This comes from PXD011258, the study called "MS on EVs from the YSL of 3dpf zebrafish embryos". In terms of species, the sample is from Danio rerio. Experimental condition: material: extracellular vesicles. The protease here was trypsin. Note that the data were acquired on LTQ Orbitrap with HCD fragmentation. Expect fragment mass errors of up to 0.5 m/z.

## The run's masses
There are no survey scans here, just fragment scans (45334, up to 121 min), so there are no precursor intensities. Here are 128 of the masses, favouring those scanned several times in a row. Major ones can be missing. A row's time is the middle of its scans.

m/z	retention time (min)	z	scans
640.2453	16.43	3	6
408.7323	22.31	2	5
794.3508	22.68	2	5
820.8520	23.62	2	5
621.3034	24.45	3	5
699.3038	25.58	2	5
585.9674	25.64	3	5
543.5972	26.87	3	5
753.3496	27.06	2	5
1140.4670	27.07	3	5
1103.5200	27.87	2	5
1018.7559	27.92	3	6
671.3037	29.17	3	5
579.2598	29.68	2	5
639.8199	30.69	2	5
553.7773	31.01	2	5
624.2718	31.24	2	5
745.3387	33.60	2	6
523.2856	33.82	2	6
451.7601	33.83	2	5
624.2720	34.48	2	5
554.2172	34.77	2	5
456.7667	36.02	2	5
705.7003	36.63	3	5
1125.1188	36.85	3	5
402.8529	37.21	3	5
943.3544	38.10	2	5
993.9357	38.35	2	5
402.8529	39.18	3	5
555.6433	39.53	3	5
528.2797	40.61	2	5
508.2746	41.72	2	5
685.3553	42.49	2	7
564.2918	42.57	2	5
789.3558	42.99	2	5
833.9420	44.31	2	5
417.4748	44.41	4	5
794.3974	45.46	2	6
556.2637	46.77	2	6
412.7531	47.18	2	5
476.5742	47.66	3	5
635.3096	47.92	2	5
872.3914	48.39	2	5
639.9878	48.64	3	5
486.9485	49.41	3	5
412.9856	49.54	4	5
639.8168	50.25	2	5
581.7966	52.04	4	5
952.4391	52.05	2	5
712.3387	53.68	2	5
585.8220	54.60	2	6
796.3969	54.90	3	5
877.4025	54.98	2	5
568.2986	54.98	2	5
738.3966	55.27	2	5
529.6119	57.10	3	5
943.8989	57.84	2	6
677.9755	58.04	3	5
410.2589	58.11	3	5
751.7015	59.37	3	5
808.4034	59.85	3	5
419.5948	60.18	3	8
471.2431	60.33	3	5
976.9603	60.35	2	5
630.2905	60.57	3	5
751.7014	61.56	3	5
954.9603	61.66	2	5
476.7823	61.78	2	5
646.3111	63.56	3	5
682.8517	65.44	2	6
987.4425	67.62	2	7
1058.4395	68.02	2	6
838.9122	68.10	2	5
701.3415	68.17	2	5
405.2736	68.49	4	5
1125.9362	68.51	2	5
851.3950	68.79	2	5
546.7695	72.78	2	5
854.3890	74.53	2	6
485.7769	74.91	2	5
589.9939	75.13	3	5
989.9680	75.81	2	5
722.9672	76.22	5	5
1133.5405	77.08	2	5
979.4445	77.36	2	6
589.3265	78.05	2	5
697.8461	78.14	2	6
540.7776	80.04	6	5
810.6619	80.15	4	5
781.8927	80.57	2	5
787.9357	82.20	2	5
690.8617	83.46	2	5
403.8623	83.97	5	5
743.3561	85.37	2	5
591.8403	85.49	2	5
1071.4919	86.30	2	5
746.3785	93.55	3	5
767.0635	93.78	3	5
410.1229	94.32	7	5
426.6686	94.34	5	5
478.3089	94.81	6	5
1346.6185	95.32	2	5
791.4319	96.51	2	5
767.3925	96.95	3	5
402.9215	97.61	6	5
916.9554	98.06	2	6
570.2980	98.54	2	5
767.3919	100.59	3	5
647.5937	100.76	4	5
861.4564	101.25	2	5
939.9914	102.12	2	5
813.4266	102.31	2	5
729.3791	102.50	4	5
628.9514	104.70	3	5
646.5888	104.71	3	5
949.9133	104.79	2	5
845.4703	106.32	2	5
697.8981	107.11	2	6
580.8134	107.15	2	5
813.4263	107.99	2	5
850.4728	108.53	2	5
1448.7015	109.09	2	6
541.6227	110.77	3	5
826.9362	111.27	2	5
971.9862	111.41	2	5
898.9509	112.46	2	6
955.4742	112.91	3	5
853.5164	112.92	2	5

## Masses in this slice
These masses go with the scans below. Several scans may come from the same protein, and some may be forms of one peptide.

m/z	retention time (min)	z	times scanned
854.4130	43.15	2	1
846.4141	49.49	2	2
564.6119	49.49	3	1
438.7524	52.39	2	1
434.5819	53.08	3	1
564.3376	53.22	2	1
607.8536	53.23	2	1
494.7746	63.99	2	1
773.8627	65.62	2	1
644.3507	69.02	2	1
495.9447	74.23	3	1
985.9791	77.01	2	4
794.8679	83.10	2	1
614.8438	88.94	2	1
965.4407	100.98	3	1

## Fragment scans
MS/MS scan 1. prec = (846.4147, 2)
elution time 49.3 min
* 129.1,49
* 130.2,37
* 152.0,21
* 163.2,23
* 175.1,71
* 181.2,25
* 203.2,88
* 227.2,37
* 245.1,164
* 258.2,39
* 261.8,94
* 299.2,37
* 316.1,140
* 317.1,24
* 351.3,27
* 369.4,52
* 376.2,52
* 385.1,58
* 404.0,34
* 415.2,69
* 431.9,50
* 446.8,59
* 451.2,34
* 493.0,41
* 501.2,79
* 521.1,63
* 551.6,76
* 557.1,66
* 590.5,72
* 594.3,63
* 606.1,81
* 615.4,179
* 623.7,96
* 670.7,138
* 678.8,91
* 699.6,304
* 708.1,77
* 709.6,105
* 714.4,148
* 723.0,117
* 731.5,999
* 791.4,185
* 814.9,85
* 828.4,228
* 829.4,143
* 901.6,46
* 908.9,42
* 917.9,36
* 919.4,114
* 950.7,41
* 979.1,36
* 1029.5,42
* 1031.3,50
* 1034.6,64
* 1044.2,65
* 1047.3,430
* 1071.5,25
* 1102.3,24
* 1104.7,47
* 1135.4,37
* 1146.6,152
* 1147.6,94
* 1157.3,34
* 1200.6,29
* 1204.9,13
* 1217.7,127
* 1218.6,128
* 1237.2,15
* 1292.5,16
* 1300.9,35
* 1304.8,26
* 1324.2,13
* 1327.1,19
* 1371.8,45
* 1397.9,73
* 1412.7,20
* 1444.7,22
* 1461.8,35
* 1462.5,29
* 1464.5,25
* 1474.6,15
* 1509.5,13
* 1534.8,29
ID: MVPM[Oxidation]AVQQSVSAANSR (prob. 0.98)
Assignments: 175.1: y1 +R | 376.2: y3 +NS | 791.4: y8 | 919.4: y9 +Q | 1047.3: y10 +Q | 1146.6: y11 +V | 1217.7: y12 +A | 1461.8: y14 +PM[Oxidation] | 731.5: y14^2+ | 245.1: y2-NH3 | 501.2: y5-NH3 | 1029.5: y10-H2O | 1200.6: y12-NH3 | 1444.7: y14-NH3 | 1412.7: b14-H2O | 203.2: a2 | 1147.6: y11 13C

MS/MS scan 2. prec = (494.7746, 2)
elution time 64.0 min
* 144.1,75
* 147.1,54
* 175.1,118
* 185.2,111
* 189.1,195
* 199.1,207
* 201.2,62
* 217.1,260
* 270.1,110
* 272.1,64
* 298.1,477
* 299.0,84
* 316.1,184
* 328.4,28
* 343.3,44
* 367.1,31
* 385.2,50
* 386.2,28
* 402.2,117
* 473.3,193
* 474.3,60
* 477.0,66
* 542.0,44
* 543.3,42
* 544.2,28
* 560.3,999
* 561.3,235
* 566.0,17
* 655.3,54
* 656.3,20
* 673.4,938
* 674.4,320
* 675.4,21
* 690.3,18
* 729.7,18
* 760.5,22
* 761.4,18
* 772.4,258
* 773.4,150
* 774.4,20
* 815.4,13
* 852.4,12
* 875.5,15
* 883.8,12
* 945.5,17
ID: DTVLSALNR (prob. 0.99)
Assignments: 175.1: y1 +R | 402.2: y3 +LN | 473.3: y4 +A | 560.3: y5 +S | 673.4: y6 +L | 772.4: y7 +V | 217.1: b2 +DT | 316.1: b3 +V | 272.1: y2-NH3 | 385.2: y3-NH3 | 655.3: y6-H2O | 199.1: b2-H2O | 298.1: b3-H2O | 189.1: a2 | 474.3: y4 13C | 561.3: y5 13C | 674.4: y6 13C | 773.4: y7 13C

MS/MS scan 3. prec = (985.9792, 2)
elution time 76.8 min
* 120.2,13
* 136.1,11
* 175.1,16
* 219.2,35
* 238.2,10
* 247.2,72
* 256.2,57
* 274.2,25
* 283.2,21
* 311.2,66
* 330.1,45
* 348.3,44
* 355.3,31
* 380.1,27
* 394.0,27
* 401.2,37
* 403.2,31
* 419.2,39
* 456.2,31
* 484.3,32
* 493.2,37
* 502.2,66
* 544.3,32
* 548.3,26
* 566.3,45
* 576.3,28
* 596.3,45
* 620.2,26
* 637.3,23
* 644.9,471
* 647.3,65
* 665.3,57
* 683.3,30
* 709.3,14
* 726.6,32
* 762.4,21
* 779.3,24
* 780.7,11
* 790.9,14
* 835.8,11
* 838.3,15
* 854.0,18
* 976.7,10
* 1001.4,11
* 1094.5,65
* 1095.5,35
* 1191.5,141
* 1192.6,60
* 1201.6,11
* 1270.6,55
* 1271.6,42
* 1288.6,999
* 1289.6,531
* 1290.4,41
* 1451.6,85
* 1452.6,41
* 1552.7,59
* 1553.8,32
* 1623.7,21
ID: FVTATYPPGEEQAEYLR (prob. 0.99)
Assignments: 175.1: y1 +R | 779.3: y6 | 1094.5: y9 +GEE | 1191.5: y10 +P | 596.3: y10^2+ | 1288.6: y11 +P | 644.9: y11^2+ | 1451.6: y12 +Y | 726.6: y12^2+ | 1552.7: y13 +T | 1623.7: y14 +A | 247.2: b2 +FV | 348.3: b3 +T | 419.2: b4 +A | 683.3: b6 +TY | 1192.6: b11 | 1270.6: y11-H2O | 330.1: b3-H2O | 401.2: b4-H2O | 502.2: b5-H2O | 665.3: b6-H2O | 219.2: a2 | 136.1: imm. Y | 1095.5: y9 13C | 1289.6: y11 13C | 1452.6: y12 13C | 1553.8: y13 13C

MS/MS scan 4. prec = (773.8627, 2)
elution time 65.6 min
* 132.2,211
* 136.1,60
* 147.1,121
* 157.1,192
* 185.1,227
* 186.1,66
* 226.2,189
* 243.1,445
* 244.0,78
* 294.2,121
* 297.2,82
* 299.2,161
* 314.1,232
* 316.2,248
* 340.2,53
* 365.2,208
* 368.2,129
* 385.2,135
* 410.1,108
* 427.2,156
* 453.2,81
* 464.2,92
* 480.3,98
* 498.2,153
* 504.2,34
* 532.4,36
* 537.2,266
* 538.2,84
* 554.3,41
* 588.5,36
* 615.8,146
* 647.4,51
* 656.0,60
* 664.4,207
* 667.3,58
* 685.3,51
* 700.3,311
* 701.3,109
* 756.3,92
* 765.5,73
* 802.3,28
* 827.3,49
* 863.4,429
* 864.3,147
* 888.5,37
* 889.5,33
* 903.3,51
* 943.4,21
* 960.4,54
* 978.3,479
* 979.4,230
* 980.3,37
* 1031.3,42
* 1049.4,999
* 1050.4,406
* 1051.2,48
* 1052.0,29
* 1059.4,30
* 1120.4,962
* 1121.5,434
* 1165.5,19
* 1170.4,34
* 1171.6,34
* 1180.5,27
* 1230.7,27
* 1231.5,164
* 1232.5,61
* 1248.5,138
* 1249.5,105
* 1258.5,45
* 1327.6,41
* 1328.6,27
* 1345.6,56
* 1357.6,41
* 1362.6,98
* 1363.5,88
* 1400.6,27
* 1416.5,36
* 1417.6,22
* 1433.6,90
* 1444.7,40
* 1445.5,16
ID: LANQAADYYGDAFK (prob. 0.99)
Assignments: 147.1: y1 +K | 294.2: y2 +F | 365.2: y3 +A | 537.2: y5 +GD | 700.3: y6 +Y | 863.4: y7 +Y | 978.3: y8 +D | 1049.4: y9 +A | 1120.4: y10 +A | 1248.5: y11 +Q | 1362.6: y12 +N | 1433.6: y13 +A | 185.1: b2 +LA | 299.2: b3 +N | 427.2: b4 +Q | 498.2: b5 +A | 1400.6: b13 | 960.4: y8-H2O | 1031.3: y9-H2O | 1231.5: y11-NH3 | 615.8: y11-H2O^2+ | 1345.6: y12-NH3 | 1416.5: y13-NH3 | 410.1: b4-NH3 | 667.3: b7-NH3 | 1165.5: b11-NH3 | 157.1: a2 | 480.3: y4 or b5-H2O | 136.1: imm. Y | 538.2: y5 13C | 701.3: y6 13C | 864.3: y7 13C | 979.4: y8 13C | 1050.4: y9 13C | 1121.5: y10 13C | 1232.5: y11-NH3 13C | 1249.5: y11 13C | 1363.5: y12 13C | 1417.6: y13-NH3 13C

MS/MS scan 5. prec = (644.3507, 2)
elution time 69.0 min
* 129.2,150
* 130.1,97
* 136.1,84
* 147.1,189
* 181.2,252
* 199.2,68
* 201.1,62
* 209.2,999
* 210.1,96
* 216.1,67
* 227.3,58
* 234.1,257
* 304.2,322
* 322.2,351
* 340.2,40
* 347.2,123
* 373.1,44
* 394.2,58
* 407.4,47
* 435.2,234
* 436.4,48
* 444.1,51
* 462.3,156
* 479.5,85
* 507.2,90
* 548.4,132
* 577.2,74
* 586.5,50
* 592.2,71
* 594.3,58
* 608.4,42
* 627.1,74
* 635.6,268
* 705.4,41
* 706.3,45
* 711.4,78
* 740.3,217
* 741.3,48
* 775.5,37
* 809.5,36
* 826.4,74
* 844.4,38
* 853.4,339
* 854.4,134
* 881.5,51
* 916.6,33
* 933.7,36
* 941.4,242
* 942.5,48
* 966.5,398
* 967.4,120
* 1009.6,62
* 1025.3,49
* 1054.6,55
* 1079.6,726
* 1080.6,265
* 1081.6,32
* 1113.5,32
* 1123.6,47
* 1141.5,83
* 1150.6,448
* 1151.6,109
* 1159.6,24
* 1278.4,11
ID: HALIIYDDLSK (prob. 0.99)
Assignments: 147.1: y1 +K | 234.1: y2 +S | 347.2: y3 +L | 462.3: y4 +D | 577.2: y5 +D | 740.3: y6 +Y | 853.4: y7 +I | 966.5: y8 +I | 1079.6: y9 +L | 1150.6: y10 +A | 209.2: b2 +HA | 322.2: b3 +L | 435.2: b4 +I | 548.4: b5 +I | 711.4: b6 +Y | 826.4: b7 +D | 941.4: b8 +D | 1054.6: b9 +L | 1141.5: b10 +S | 129.2: y1-H2O | 216.1: y2-H2O | 304.2: b3-H2O | 809.5: b7-NH3 | 1123.6: b10-H2O | 181.2: a2 | 407.4: a4 | 1113.5: a10 | 635.6: precursor-H2O^2+ | 136.1: imm. Y | 436.4: b4 13C | 741.3: y6 13C | 854.4: y7 13C | 942.5: b8 13C | 967.4: y8 13C | 1080.6: y9 13C | 1151.6: y10 13C

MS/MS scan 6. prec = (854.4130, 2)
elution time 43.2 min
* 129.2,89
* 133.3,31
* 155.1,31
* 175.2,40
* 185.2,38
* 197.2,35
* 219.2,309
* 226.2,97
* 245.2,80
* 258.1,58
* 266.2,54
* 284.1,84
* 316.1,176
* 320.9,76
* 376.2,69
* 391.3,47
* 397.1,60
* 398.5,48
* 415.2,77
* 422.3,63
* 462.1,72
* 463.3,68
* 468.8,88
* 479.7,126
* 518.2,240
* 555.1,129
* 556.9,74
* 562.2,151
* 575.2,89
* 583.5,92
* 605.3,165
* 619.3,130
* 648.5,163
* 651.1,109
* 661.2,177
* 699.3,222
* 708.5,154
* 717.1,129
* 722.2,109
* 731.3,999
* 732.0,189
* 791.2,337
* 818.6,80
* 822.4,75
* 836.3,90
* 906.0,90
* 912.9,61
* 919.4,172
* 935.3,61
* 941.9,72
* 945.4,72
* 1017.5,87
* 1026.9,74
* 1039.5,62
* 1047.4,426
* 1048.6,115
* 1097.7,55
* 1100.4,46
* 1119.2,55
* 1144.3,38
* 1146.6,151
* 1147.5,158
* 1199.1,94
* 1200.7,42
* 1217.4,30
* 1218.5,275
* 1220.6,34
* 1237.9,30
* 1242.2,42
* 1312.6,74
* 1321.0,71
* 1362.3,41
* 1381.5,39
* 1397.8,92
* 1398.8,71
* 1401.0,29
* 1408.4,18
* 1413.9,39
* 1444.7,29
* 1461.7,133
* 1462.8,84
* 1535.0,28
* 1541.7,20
Against scan 1, the neutral mass is about 16.00 Da heavier. The peaks in common include that scan's y1, y3, y8, y9, y10, y11, y14 and y14^2+.
ID: M[Oxidation]VPM[Oxidation]AVQQSVSAANSR (prob. 0.99)
Assignments: 175.2: y1 +R | 376.2: y3 +NS | 518.2: y5 +AA | 605.3: y6 +S | 791.2: y8 +SV | 919.4: y9 +Q | 1047.4: y10 +Q | 1146.6: y11 +V | 1461.7: y14 +PM[Oxidation]A | 731.3: y14^2+ | 562.2: b5 | 661.2: b6 +V | 1444.7: y14-NH3 | 219.2: a2 | 316.1: a3 | 1462.8: y14 13C

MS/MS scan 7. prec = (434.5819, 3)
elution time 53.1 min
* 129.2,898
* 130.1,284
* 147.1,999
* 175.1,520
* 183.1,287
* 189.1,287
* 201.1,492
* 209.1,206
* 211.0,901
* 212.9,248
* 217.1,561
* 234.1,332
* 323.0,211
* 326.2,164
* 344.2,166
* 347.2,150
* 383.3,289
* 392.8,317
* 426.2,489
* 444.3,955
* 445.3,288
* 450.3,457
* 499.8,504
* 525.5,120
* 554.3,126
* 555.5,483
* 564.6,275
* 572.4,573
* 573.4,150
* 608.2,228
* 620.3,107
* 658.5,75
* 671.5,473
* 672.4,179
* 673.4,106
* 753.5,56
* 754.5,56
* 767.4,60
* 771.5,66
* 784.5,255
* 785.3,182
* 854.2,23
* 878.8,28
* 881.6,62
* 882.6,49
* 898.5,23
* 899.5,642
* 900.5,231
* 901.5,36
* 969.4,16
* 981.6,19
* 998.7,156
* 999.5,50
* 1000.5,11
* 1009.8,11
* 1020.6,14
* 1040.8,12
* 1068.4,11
ID: SSEVDLVKPLSK (prob. 0.99)
Assignments: 147.1: y1 +K | 234.1: y2 +S | 347.2: y3 +L | 444.3: y4 +P | 572.4: y5 +K | 671.5: y6 +V | 784.5: y7 +L | 392.8: y7^2+ | 899.5: y8 +D | 450.3: y8^2+ | 998.7: y9 +V | 499.8: y9^2+ | 564.6: y10^2+ +E | 608.2: y11^2+ +S | 175.1: b2 +SS | 129.2: y1-H2O | 217.1: y2-NH3 | 554.3: y5-H2O | 767.4: y7-NH3 | 881.6: y8-H2O | 445.3: y4 13C | 573.4: y5 13C | 672.4: y6 13C | 900.5: y8 13C | 999.5: y9 13C

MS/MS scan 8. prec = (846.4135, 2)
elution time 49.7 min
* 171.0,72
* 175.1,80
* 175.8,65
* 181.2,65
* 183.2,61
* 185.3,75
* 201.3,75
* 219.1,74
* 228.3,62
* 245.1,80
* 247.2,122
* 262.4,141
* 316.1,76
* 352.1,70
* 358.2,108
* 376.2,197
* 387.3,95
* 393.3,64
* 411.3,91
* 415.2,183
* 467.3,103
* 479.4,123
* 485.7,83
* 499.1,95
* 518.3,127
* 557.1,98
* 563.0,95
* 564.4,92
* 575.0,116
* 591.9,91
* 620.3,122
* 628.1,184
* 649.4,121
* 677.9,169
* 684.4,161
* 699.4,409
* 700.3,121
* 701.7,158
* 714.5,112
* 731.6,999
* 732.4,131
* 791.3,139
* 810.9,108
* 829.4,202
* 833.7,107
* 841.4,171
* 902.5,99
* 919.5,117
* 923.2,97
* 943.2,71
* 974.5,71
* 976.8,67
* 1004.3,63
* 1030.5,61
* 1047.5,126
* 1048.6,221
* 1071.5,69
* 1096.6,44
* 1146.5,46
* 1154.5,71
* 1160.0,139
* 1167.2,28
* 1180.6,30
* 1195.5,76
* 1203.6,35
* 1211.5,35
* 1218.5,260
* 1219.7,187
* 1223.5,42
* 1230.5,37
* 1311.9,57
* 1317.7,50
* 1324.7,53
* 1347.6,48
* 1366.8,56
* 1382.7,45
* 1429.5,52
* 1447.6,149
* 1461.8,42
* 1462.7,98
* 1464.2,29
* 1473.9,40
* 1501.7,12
Same precursor as scan 1 and at about the same time. Shared peaks include scan 1's y1, y3, y8, y9, y10, y14 and y14^2+.
ID: MVPM[Oxidation]AVQQSVSAANSR (prob. 0.85); alternatively M[Oxidation]VPMAVQQSVSAANSR (prob. 0.15)
The peaks do not settle the modification site.
Assignments, taking the likeliest candidate: 175.1: y1 +R | 376.2: y3 +NS | 518.3: y5 +AA | 791.3: y8 +SVS | 919.5: y9 +Q | 1047.5: y10 +Q | 1461.8: y14 | 731.6: y14^2+ | 245.1: y2-NH3 | 358.2: y3-H2O | 902.5: y9-NH3 | 1030.5: y10-NH3 | 1347.6: y13-NH3

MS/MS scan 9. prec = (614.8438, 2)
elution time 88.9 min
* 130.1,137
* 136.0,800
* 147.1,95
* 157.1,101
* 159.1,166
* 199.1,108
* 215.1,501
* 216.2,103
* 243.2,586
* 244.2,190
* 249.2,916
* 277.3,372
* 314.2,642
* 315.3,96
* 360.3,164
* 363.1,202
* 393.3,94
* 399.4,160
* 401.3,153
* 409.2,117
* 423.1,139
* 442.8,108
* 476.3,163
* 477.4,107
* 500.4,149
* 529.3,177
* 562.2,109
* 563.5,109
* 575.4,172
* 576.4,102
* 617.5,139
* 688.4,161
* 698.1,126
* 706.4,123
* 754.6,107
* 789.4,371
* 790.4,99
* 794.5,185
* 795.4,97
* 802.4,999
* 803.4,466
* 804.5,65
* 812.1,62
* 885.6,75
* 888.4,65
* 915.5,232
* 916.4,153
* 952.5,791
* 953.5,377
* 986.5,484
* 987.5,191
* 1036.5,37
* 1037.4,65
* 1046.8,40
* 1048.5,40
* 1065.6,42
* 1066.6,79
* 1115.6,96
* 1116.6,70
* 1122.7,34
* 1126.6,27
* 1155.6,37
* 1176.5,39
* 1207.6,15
ID: YLYTLVITDK (prob. 0.99)
Assignments: 147.1: y1 +K | 363.1: y3 +TD | 476.3: y4 +I | 575.4: y5 +V | 688.4: y6 +L | 789.4: y7 +T | 952.5: y8 +Y | 1065.6: y9 +L | 277.3: b2 +YL | 130.1: y1-NH3 | 1048.5: y9-NH3 | 423.1: b3-NH3 | 249.2: a2 | 790.4: y7 13C | 953.5: y8 13C

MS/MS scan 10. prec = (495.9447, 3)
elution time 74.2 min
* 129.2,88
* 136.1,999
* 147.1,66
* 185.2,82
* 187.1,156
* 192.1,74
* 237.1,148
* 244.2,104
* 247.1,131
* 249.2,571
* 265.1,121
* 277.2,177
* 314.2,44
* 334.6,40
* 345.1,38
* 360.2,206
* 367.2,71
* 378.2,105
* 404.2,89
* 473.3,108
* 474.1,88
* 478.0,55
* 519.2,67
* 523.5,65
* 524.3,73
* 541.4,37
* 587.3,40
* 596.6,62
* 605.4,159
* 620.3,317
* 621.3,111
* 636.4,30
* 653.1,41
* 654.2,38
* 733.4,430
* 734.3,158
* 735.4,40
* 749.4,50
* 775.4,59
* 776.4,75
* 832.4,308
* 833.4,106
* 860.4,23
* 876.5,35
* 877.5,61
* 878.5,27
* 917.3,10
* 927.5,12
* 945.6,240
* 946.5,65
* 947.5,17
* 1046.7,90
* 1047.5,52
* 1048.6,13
Compared with scan 9, this peptide measures about 257.14 Da heavier. The peaks in common include that scan's b2 and y1. Shifted by that mass: that scan's y3 to 620.3 (y5 here), y4 to 733.4 (y6 here), y5 to 832.4 (y7 here), y6 to 945.6 (y8 here), y7 to 1046.7 (y9 here).
ID: YLYTLVITDKEK (prob. 0.99)
Assignments: 147.1: y1 +K | 404.2: y3 +KE | 519.2: y4 +D | 620.3: y5 +T | 733.4: y6 +I | 367.2: y6^2+ | 832.4: y7 +V | 945.6: y8 +L | 473.3: y8^2+ | 1046.7: y9 +T | 605.4: y10^2+ +Y | 277.2: b2 +YL | 249.2: a2 | 136.1: imm. Y | 621.3: y5 13C | 734.3: y6 13C | 833.4: y7 13C | 946.5: y8 13C | 1047.5: y9 13C

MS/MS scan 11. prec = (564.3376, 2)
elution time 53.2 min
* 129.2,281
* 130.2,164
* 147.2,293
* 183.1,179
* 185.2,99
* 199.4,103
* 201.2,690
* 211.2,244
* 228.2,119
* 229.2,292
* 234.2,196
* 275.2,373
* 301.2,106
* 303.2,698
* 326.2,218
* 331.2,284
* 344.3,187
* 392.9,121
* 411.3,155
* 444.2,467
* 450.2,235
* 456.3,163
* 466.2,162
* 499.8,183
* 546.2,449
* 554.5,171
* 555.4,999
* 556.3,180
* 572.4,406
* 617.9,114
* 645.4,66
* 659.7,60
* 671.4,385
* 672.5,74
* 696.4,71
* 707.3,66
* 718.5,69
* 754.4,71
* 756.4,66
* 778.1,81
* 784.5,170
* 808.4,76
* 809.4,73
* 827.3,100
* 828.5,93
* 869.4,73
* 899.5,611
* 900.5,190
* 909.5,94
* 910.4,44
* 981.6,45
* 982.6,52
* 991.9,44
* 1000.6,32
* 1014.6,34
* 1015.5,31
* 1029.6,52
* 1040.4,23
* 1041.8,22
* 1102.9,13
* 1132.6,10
Compared with scan 7, the neutral mass is about 174.06 Da lighter. Recurring here: scan 7's y2, y4, y5, y6, y7, y7^2+, y8 and y9^2+.
ID: EVDLVKPLSK (prob. 0.99)
Assignments: 147.2: y1 +K | 234.2: y2 +S | 444.2: y4 +PL | 572.4: y5 +K | 671.4: y6 +V | 784.5: y7 +L | 392.9: y7^2+ | 899.5: y8 +D | 499.8: y9^2+ +V | 229.2: b2 +EV | 344.3: b3 +D | 129.2: y1-H2O | 211.2: b2-H2O | 326.2: b3-H2O | 201.2: a2 | 555.4: precursor-H2O^2+ | 672.5: y6 13C | 900.5: y8 13C

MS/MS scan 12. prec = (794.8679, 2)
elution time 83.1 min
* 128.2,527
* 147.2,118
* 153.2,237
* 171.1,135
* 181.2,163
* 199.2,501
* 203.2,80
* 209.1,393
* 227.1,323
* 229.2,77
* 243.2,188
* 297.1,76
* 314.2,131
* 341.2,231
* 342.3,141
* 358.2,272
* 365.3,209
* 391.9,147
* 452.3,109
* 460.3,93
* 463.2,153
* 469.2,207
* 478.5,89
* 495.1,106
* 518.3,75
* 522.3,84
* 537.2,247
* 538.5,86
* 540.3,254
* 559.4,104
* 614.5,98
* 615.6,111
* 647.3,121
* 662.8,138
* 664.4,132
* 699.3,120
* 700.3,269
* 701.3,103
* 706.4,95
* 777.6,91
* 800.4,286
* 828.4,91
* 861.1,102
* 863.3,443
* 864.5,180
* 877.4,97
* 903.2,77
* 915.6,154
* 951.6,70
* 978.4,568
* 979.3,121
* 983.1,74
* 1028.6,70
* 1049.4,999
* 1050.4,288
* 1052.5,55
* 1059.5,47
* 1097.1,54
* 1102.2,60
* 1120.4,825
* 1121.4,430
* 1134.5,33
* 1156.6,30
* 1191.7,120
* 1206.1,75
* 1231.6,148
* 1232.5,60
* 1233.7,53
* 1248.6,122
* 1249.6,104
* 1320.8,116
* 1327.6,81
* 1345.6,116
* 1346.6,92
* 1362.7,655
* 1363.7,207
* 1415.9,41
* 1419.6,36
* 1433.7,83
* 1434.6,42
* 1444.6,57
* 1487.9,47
Compared with scan 4, the neutral mass is about 42.01 Da heavier. Recurring here: that scan's y6, y7, y8, y9, y10, y11, y12 and y13. Moved by the same mass: that scan's b2 to 227.1, b3 to 341.2, b4 to 469.2, b5 to 540.3.
ID: [Acetyl]-LANQAADYYGDAFK (prob. 0.70)
Assignments: 147.2: y1 +K | 365.3: y3 +AF | 537.2: y5 +GD | 700.3: y6 +Y | 863.3: y7 +Y | 978.4: y8 +D | 1049.4: y9 +A | 1120.4: y10 +A | 1248.6: y11 +Q | 1362.7: y12 +N | 1433.7: y13 +A | 227.1: b2 +[Acetyl]-LA | 341.2: b3 +N | 469.2: b4 +Q | 540.3: b5 +A | 1052.5: b9 | 463.2: y4-NH3 | 1231.6: y11-NH3 | 1345.6: y12-NH3 | 209.1: b2-H2O | 452.3: b4-NH3 | 522.3: b5-H2O | 128.2: a1 | 199.2: a2 | 701.3: y6 13C | 864.5: y7 13C | 979.3: y8 13C | 1050.4: y9 13C | 1121.4: y10 13C | 1232.5: y11-NH3 13C | 1249.6: y11 13C | 1346.6: y12-NH3 13C | 1363.7: y12 13C | 1434.6: y13 13C

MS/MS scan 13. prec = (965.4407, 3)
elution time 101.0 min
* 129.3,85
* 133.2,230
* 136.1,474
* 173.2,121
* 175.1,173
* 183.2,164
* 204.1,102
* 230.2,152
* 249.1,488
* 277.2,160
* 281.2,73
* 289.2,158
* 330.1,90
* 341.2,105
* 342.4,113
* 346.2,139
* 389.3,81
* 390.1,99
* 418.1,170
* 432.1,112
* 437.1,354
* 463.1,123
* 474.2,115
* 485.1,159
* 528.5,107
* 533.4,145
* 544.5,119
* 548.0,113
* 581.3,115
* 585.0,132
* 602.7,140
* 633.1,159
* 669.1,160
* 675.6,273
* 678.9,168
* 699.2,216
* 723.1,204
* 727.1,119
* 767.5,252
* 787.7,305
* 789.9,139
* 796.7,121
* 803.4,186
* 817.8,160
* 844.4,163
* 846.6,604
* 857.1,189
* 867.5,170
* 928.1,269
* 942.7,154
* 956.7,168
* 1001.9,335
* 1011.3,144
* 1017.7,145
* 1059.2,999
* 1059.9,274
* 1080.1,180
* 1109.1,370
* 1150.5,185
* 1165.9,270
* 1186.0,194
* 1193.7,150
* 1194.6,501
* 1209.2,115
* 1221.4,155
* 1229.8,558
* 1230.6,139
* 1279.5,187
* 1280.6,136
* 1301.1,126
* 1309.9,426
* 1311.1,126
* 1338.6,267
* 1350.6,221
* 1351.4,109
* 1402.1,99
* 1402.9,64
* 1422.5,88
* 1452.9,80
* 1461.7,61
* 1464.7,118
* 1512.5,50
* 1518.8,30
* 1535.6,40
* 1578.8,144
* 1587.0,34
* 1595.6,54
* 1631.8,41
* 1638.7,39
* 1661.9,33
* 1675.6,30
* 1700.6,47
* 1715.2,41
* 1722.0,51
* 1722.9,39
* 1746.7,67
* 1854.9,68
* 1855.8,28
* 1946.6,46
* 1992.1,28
ID: YLC[Carbamidomethyl]AGNVDFYNNLAEFNVDKEAGDR (prob. 0.99)
Assignments: 175.1: y1 +R | 418.1: y4 +AGD | 1150.5: y10 | 1279.5: y11 +E | 1350.6: y12 +A | 846.6: y15^2+ +NNL | 1854.9: y16 +Y | 928.1: y16^2+ | 1001.9: y17^2+ +F | 1059.2: y18^2+ +D | 796.7: y21^3+ +GNV | 1229.8: y22^2+ +A | 1309.9: y23^2+ +C[Carbamidomethyl] | 277.2: b2 +YL | 437.1: b3 +C[Carbamidomethyl] | 330.1: y3-NH3 | 249.1: a2 | 136.1: imm. Y | 1280.6: y11 13C | 1351.4: y12 13C | 1855.8: y16 13C

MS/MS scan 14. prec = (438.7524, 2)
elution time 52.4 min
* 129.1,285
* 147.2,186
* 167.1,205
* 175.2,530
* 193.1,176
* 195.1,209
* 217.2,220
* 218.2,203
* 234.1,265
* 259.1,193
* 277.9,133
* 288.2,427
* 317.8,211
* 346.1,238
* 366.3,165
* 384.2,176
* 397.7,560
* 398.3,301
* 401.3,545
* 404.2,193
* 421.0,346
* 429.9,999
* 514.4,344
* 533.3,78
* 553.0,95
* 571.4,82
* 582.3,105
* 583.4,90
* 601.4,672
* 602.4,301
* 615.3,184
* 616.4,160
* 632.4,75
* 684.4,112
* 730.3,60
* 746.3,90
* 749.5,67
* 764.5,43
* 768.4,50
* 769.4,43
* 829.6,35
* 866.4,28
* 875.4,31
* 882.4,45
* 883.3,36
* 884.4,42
ID: QM[Oxidation]SLLLR (prob. 0.95)
Assignments: 175.2: y1 +R | 288.2: y2 +L | 401.3: y3 +L | 514.4: y4 +L | 601.4: y5 +S | 730.3: y6-H2O | 259.1: b2-NH3 | 346.1: b3-NH3 | 571.4: b5-H2O | 684.4: b6-H2O | 429.9: precursor-H2O^2+ | 602.4: y5 13C

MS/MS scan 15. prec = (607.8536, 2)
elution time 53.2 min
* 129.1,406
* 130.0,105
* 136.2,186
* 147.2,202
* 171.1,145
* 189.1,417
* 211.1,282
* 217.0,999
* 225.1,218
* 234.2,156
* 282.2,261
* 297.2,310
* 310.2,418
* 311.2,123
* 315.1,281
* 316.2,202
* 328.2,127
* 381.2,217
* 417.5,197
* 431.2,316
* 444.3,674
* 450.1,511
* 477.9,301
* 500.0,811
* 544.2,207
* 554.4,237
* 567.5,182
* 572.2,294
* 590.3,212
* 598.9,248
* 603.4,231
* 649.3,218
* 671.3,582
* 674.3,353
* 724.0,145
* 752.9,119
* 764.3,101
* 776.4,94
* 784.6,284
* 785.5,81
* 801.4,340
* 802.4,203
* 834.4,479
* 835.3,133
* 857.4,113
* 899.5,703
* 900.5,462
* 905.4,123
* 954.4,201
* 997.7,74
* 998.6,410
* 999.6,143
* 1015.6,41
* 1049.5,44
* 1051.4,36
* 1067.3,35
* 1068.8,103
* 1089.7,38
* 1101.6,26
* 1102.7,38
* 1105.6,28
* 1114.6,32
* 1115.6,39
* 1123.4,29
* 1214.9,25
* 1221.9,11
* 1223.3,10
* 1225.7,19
Relative to scan 7, this peptide measures about 87.03 Da lighter. Recurring here: scan 7's y4, y5, y6, y7, y8, y8^2+, y9 and y9^2+.
ID: SEVDLVKPLSK (prob. 0.99)
Assignments: 147.2: y1 +K | 234.2: y2 +S | 444.3: y4 +PL | 572.2: y5 +K | 671.3: y6 +V | 784.6: y7 +L | 899.5: y8 +D | 450.1: y8^2+ | 998.6: y9 +V | 500.0: y9^2+ | 217.0: b2 +SE | 431.2: b4 +VD | 544.2: b5 +L | 1068.8: b10 | 129.1: y1-H2O | 1051.4: b10-NH3 | 189.1: a2 | 598.9: precursor-H2O^2+ | 785.5: y7 13C | 900.5: y8 13C | 999.6: y9 13C

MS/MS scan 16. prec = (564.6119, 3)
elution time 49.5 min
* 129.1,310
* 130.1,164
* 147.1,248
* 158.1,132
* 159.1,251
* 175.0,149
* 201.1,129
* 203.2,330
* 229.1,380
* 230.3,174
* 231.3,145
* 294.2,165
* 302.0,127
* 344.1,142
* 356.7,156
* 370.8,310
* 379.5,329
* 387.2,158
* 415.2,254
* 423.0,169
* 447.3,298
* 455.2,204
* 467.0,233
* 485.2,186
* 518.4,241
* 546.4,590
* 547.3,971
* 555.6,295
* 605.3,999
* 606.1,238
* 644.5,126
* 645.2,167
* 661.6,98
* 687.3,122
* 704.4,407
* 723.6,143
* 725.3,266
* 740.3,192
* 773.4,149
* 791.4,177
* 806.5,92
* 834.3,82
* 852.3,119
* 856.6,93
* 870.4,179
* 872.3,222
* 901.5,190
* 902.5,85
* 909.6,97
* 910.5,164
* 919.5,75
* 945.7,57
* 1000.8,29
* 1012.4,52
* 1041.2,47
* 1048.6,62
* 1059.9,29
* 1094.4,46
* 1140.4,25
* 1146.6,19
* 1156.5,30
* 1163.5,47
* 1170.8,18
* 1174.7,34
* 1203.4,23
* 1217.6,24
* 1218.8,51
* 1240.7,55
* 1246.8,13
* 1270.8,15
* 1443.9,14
The same neutral mass as scan 1, at another charge and at about the same time. A modification may sit on another residue here, which would move the fragments between the two sites. Shared peaks include scan 1's y1, y8, y9, y11 and y12.
ID: M[Oxidation]VPMAVQQSVSAANSR (prob. 0.50); alternatively MVPM[Oxidation]AVQQSVSAANSR (prob. 0.45)
The peaks do not settle the modification site.
Assignments, taking the likeliest candidate: 175.0: y1 +R | 447.3: y4 +ANS | 518.4: y5 +A | 605.3: y6 +S | 704.4: y7 +V | 791.4: y8 +S | 919.5: y9 +Q | 1146.6: y11 +VQ | 1217.6: y12 +A | 723.6: y14^2+ +PM | 344.1: b3 +M[Oxidation]VP | 546.4: b5 +MA | 645.2: b6 +V | 773.4: b7 +Q | 901.5: b8 +Q | 1174.7: b11 +SVS | 158.1: y1-NH3 | 687.3: y7-NH3 | 229.1: b2-H2O | 1156.5: b11-H2O | 387.2: y8-H2O^2+ or b7^2+ | 606.1: y6 13C | 902.5: b8 13C

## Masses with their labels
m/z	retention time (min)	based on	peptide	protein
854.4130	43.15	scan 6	M[Oxidation]VPM[Oxidation]AVQQSVSAANSR	pdcd6ip
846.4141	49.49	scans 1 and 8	MVPM[Oxidation]AVQQSVSAANSR	pdcd6ip
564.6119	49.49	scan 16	M[Oxidation]VPMAVQQSVSAANSR (site uncertain)	pdcd6ip
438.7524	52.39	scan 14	QM[Oxidation]SLLLR	atp5fa1
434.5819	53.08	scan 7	SSEVDLVKPLSK	pdcd6ip
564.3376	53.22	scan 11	EVDLVKPLSK	pdcd6ip
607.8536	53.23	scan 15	SEVDLVKPLSK	pdcd6ip
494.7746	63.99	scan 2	DTVLSALNR	pdcd6ip
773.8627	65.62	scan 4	LANQAADYYGDAFK	pdcd6ip
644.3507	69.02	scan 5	HALIIYDDLSK	atp5fa1
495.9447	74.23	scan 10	YLYTLVITDKEK	rpl38
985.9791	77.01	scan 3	FVTATYPPGEEQAEYLR	pdcd6ip
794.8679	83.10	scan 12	[Acetyl]-LANQAADYYGDAFK (uncertain)	pdcd6ip, if the peptide is right
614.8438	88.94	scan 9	YLYTLVITDK	rpl38
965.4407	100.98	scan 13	YLC[Carbamidomethyl]AGNVDFYNNLAEFNVDKEAGDR	gys1

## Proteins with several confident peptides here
- Scans 1, 2, 3, 4, 6, 7, 8, 11, 15 and 16: 7 peptides of Programmed cell death 6-interacting protein (pdcd6ip, A0A8M2B6D5). These scans cover residues 12-40, 162-170, 213-226 and 360-375 of its 871 residues. Scan 12 may belong here too.
- Scans 5 and 14: 2 peptides of ATP synthase subunit alpha (atp5fa1, Q08BA1). These scans cover residues 305-315 and 322-328 of its 551 residues.
- Scans 9 and 10: 2 peptides of Large ribosomal subunit protein eL38 (rpl38, Q6DGL9). These scans cover residues 41-52 of its 70 residues.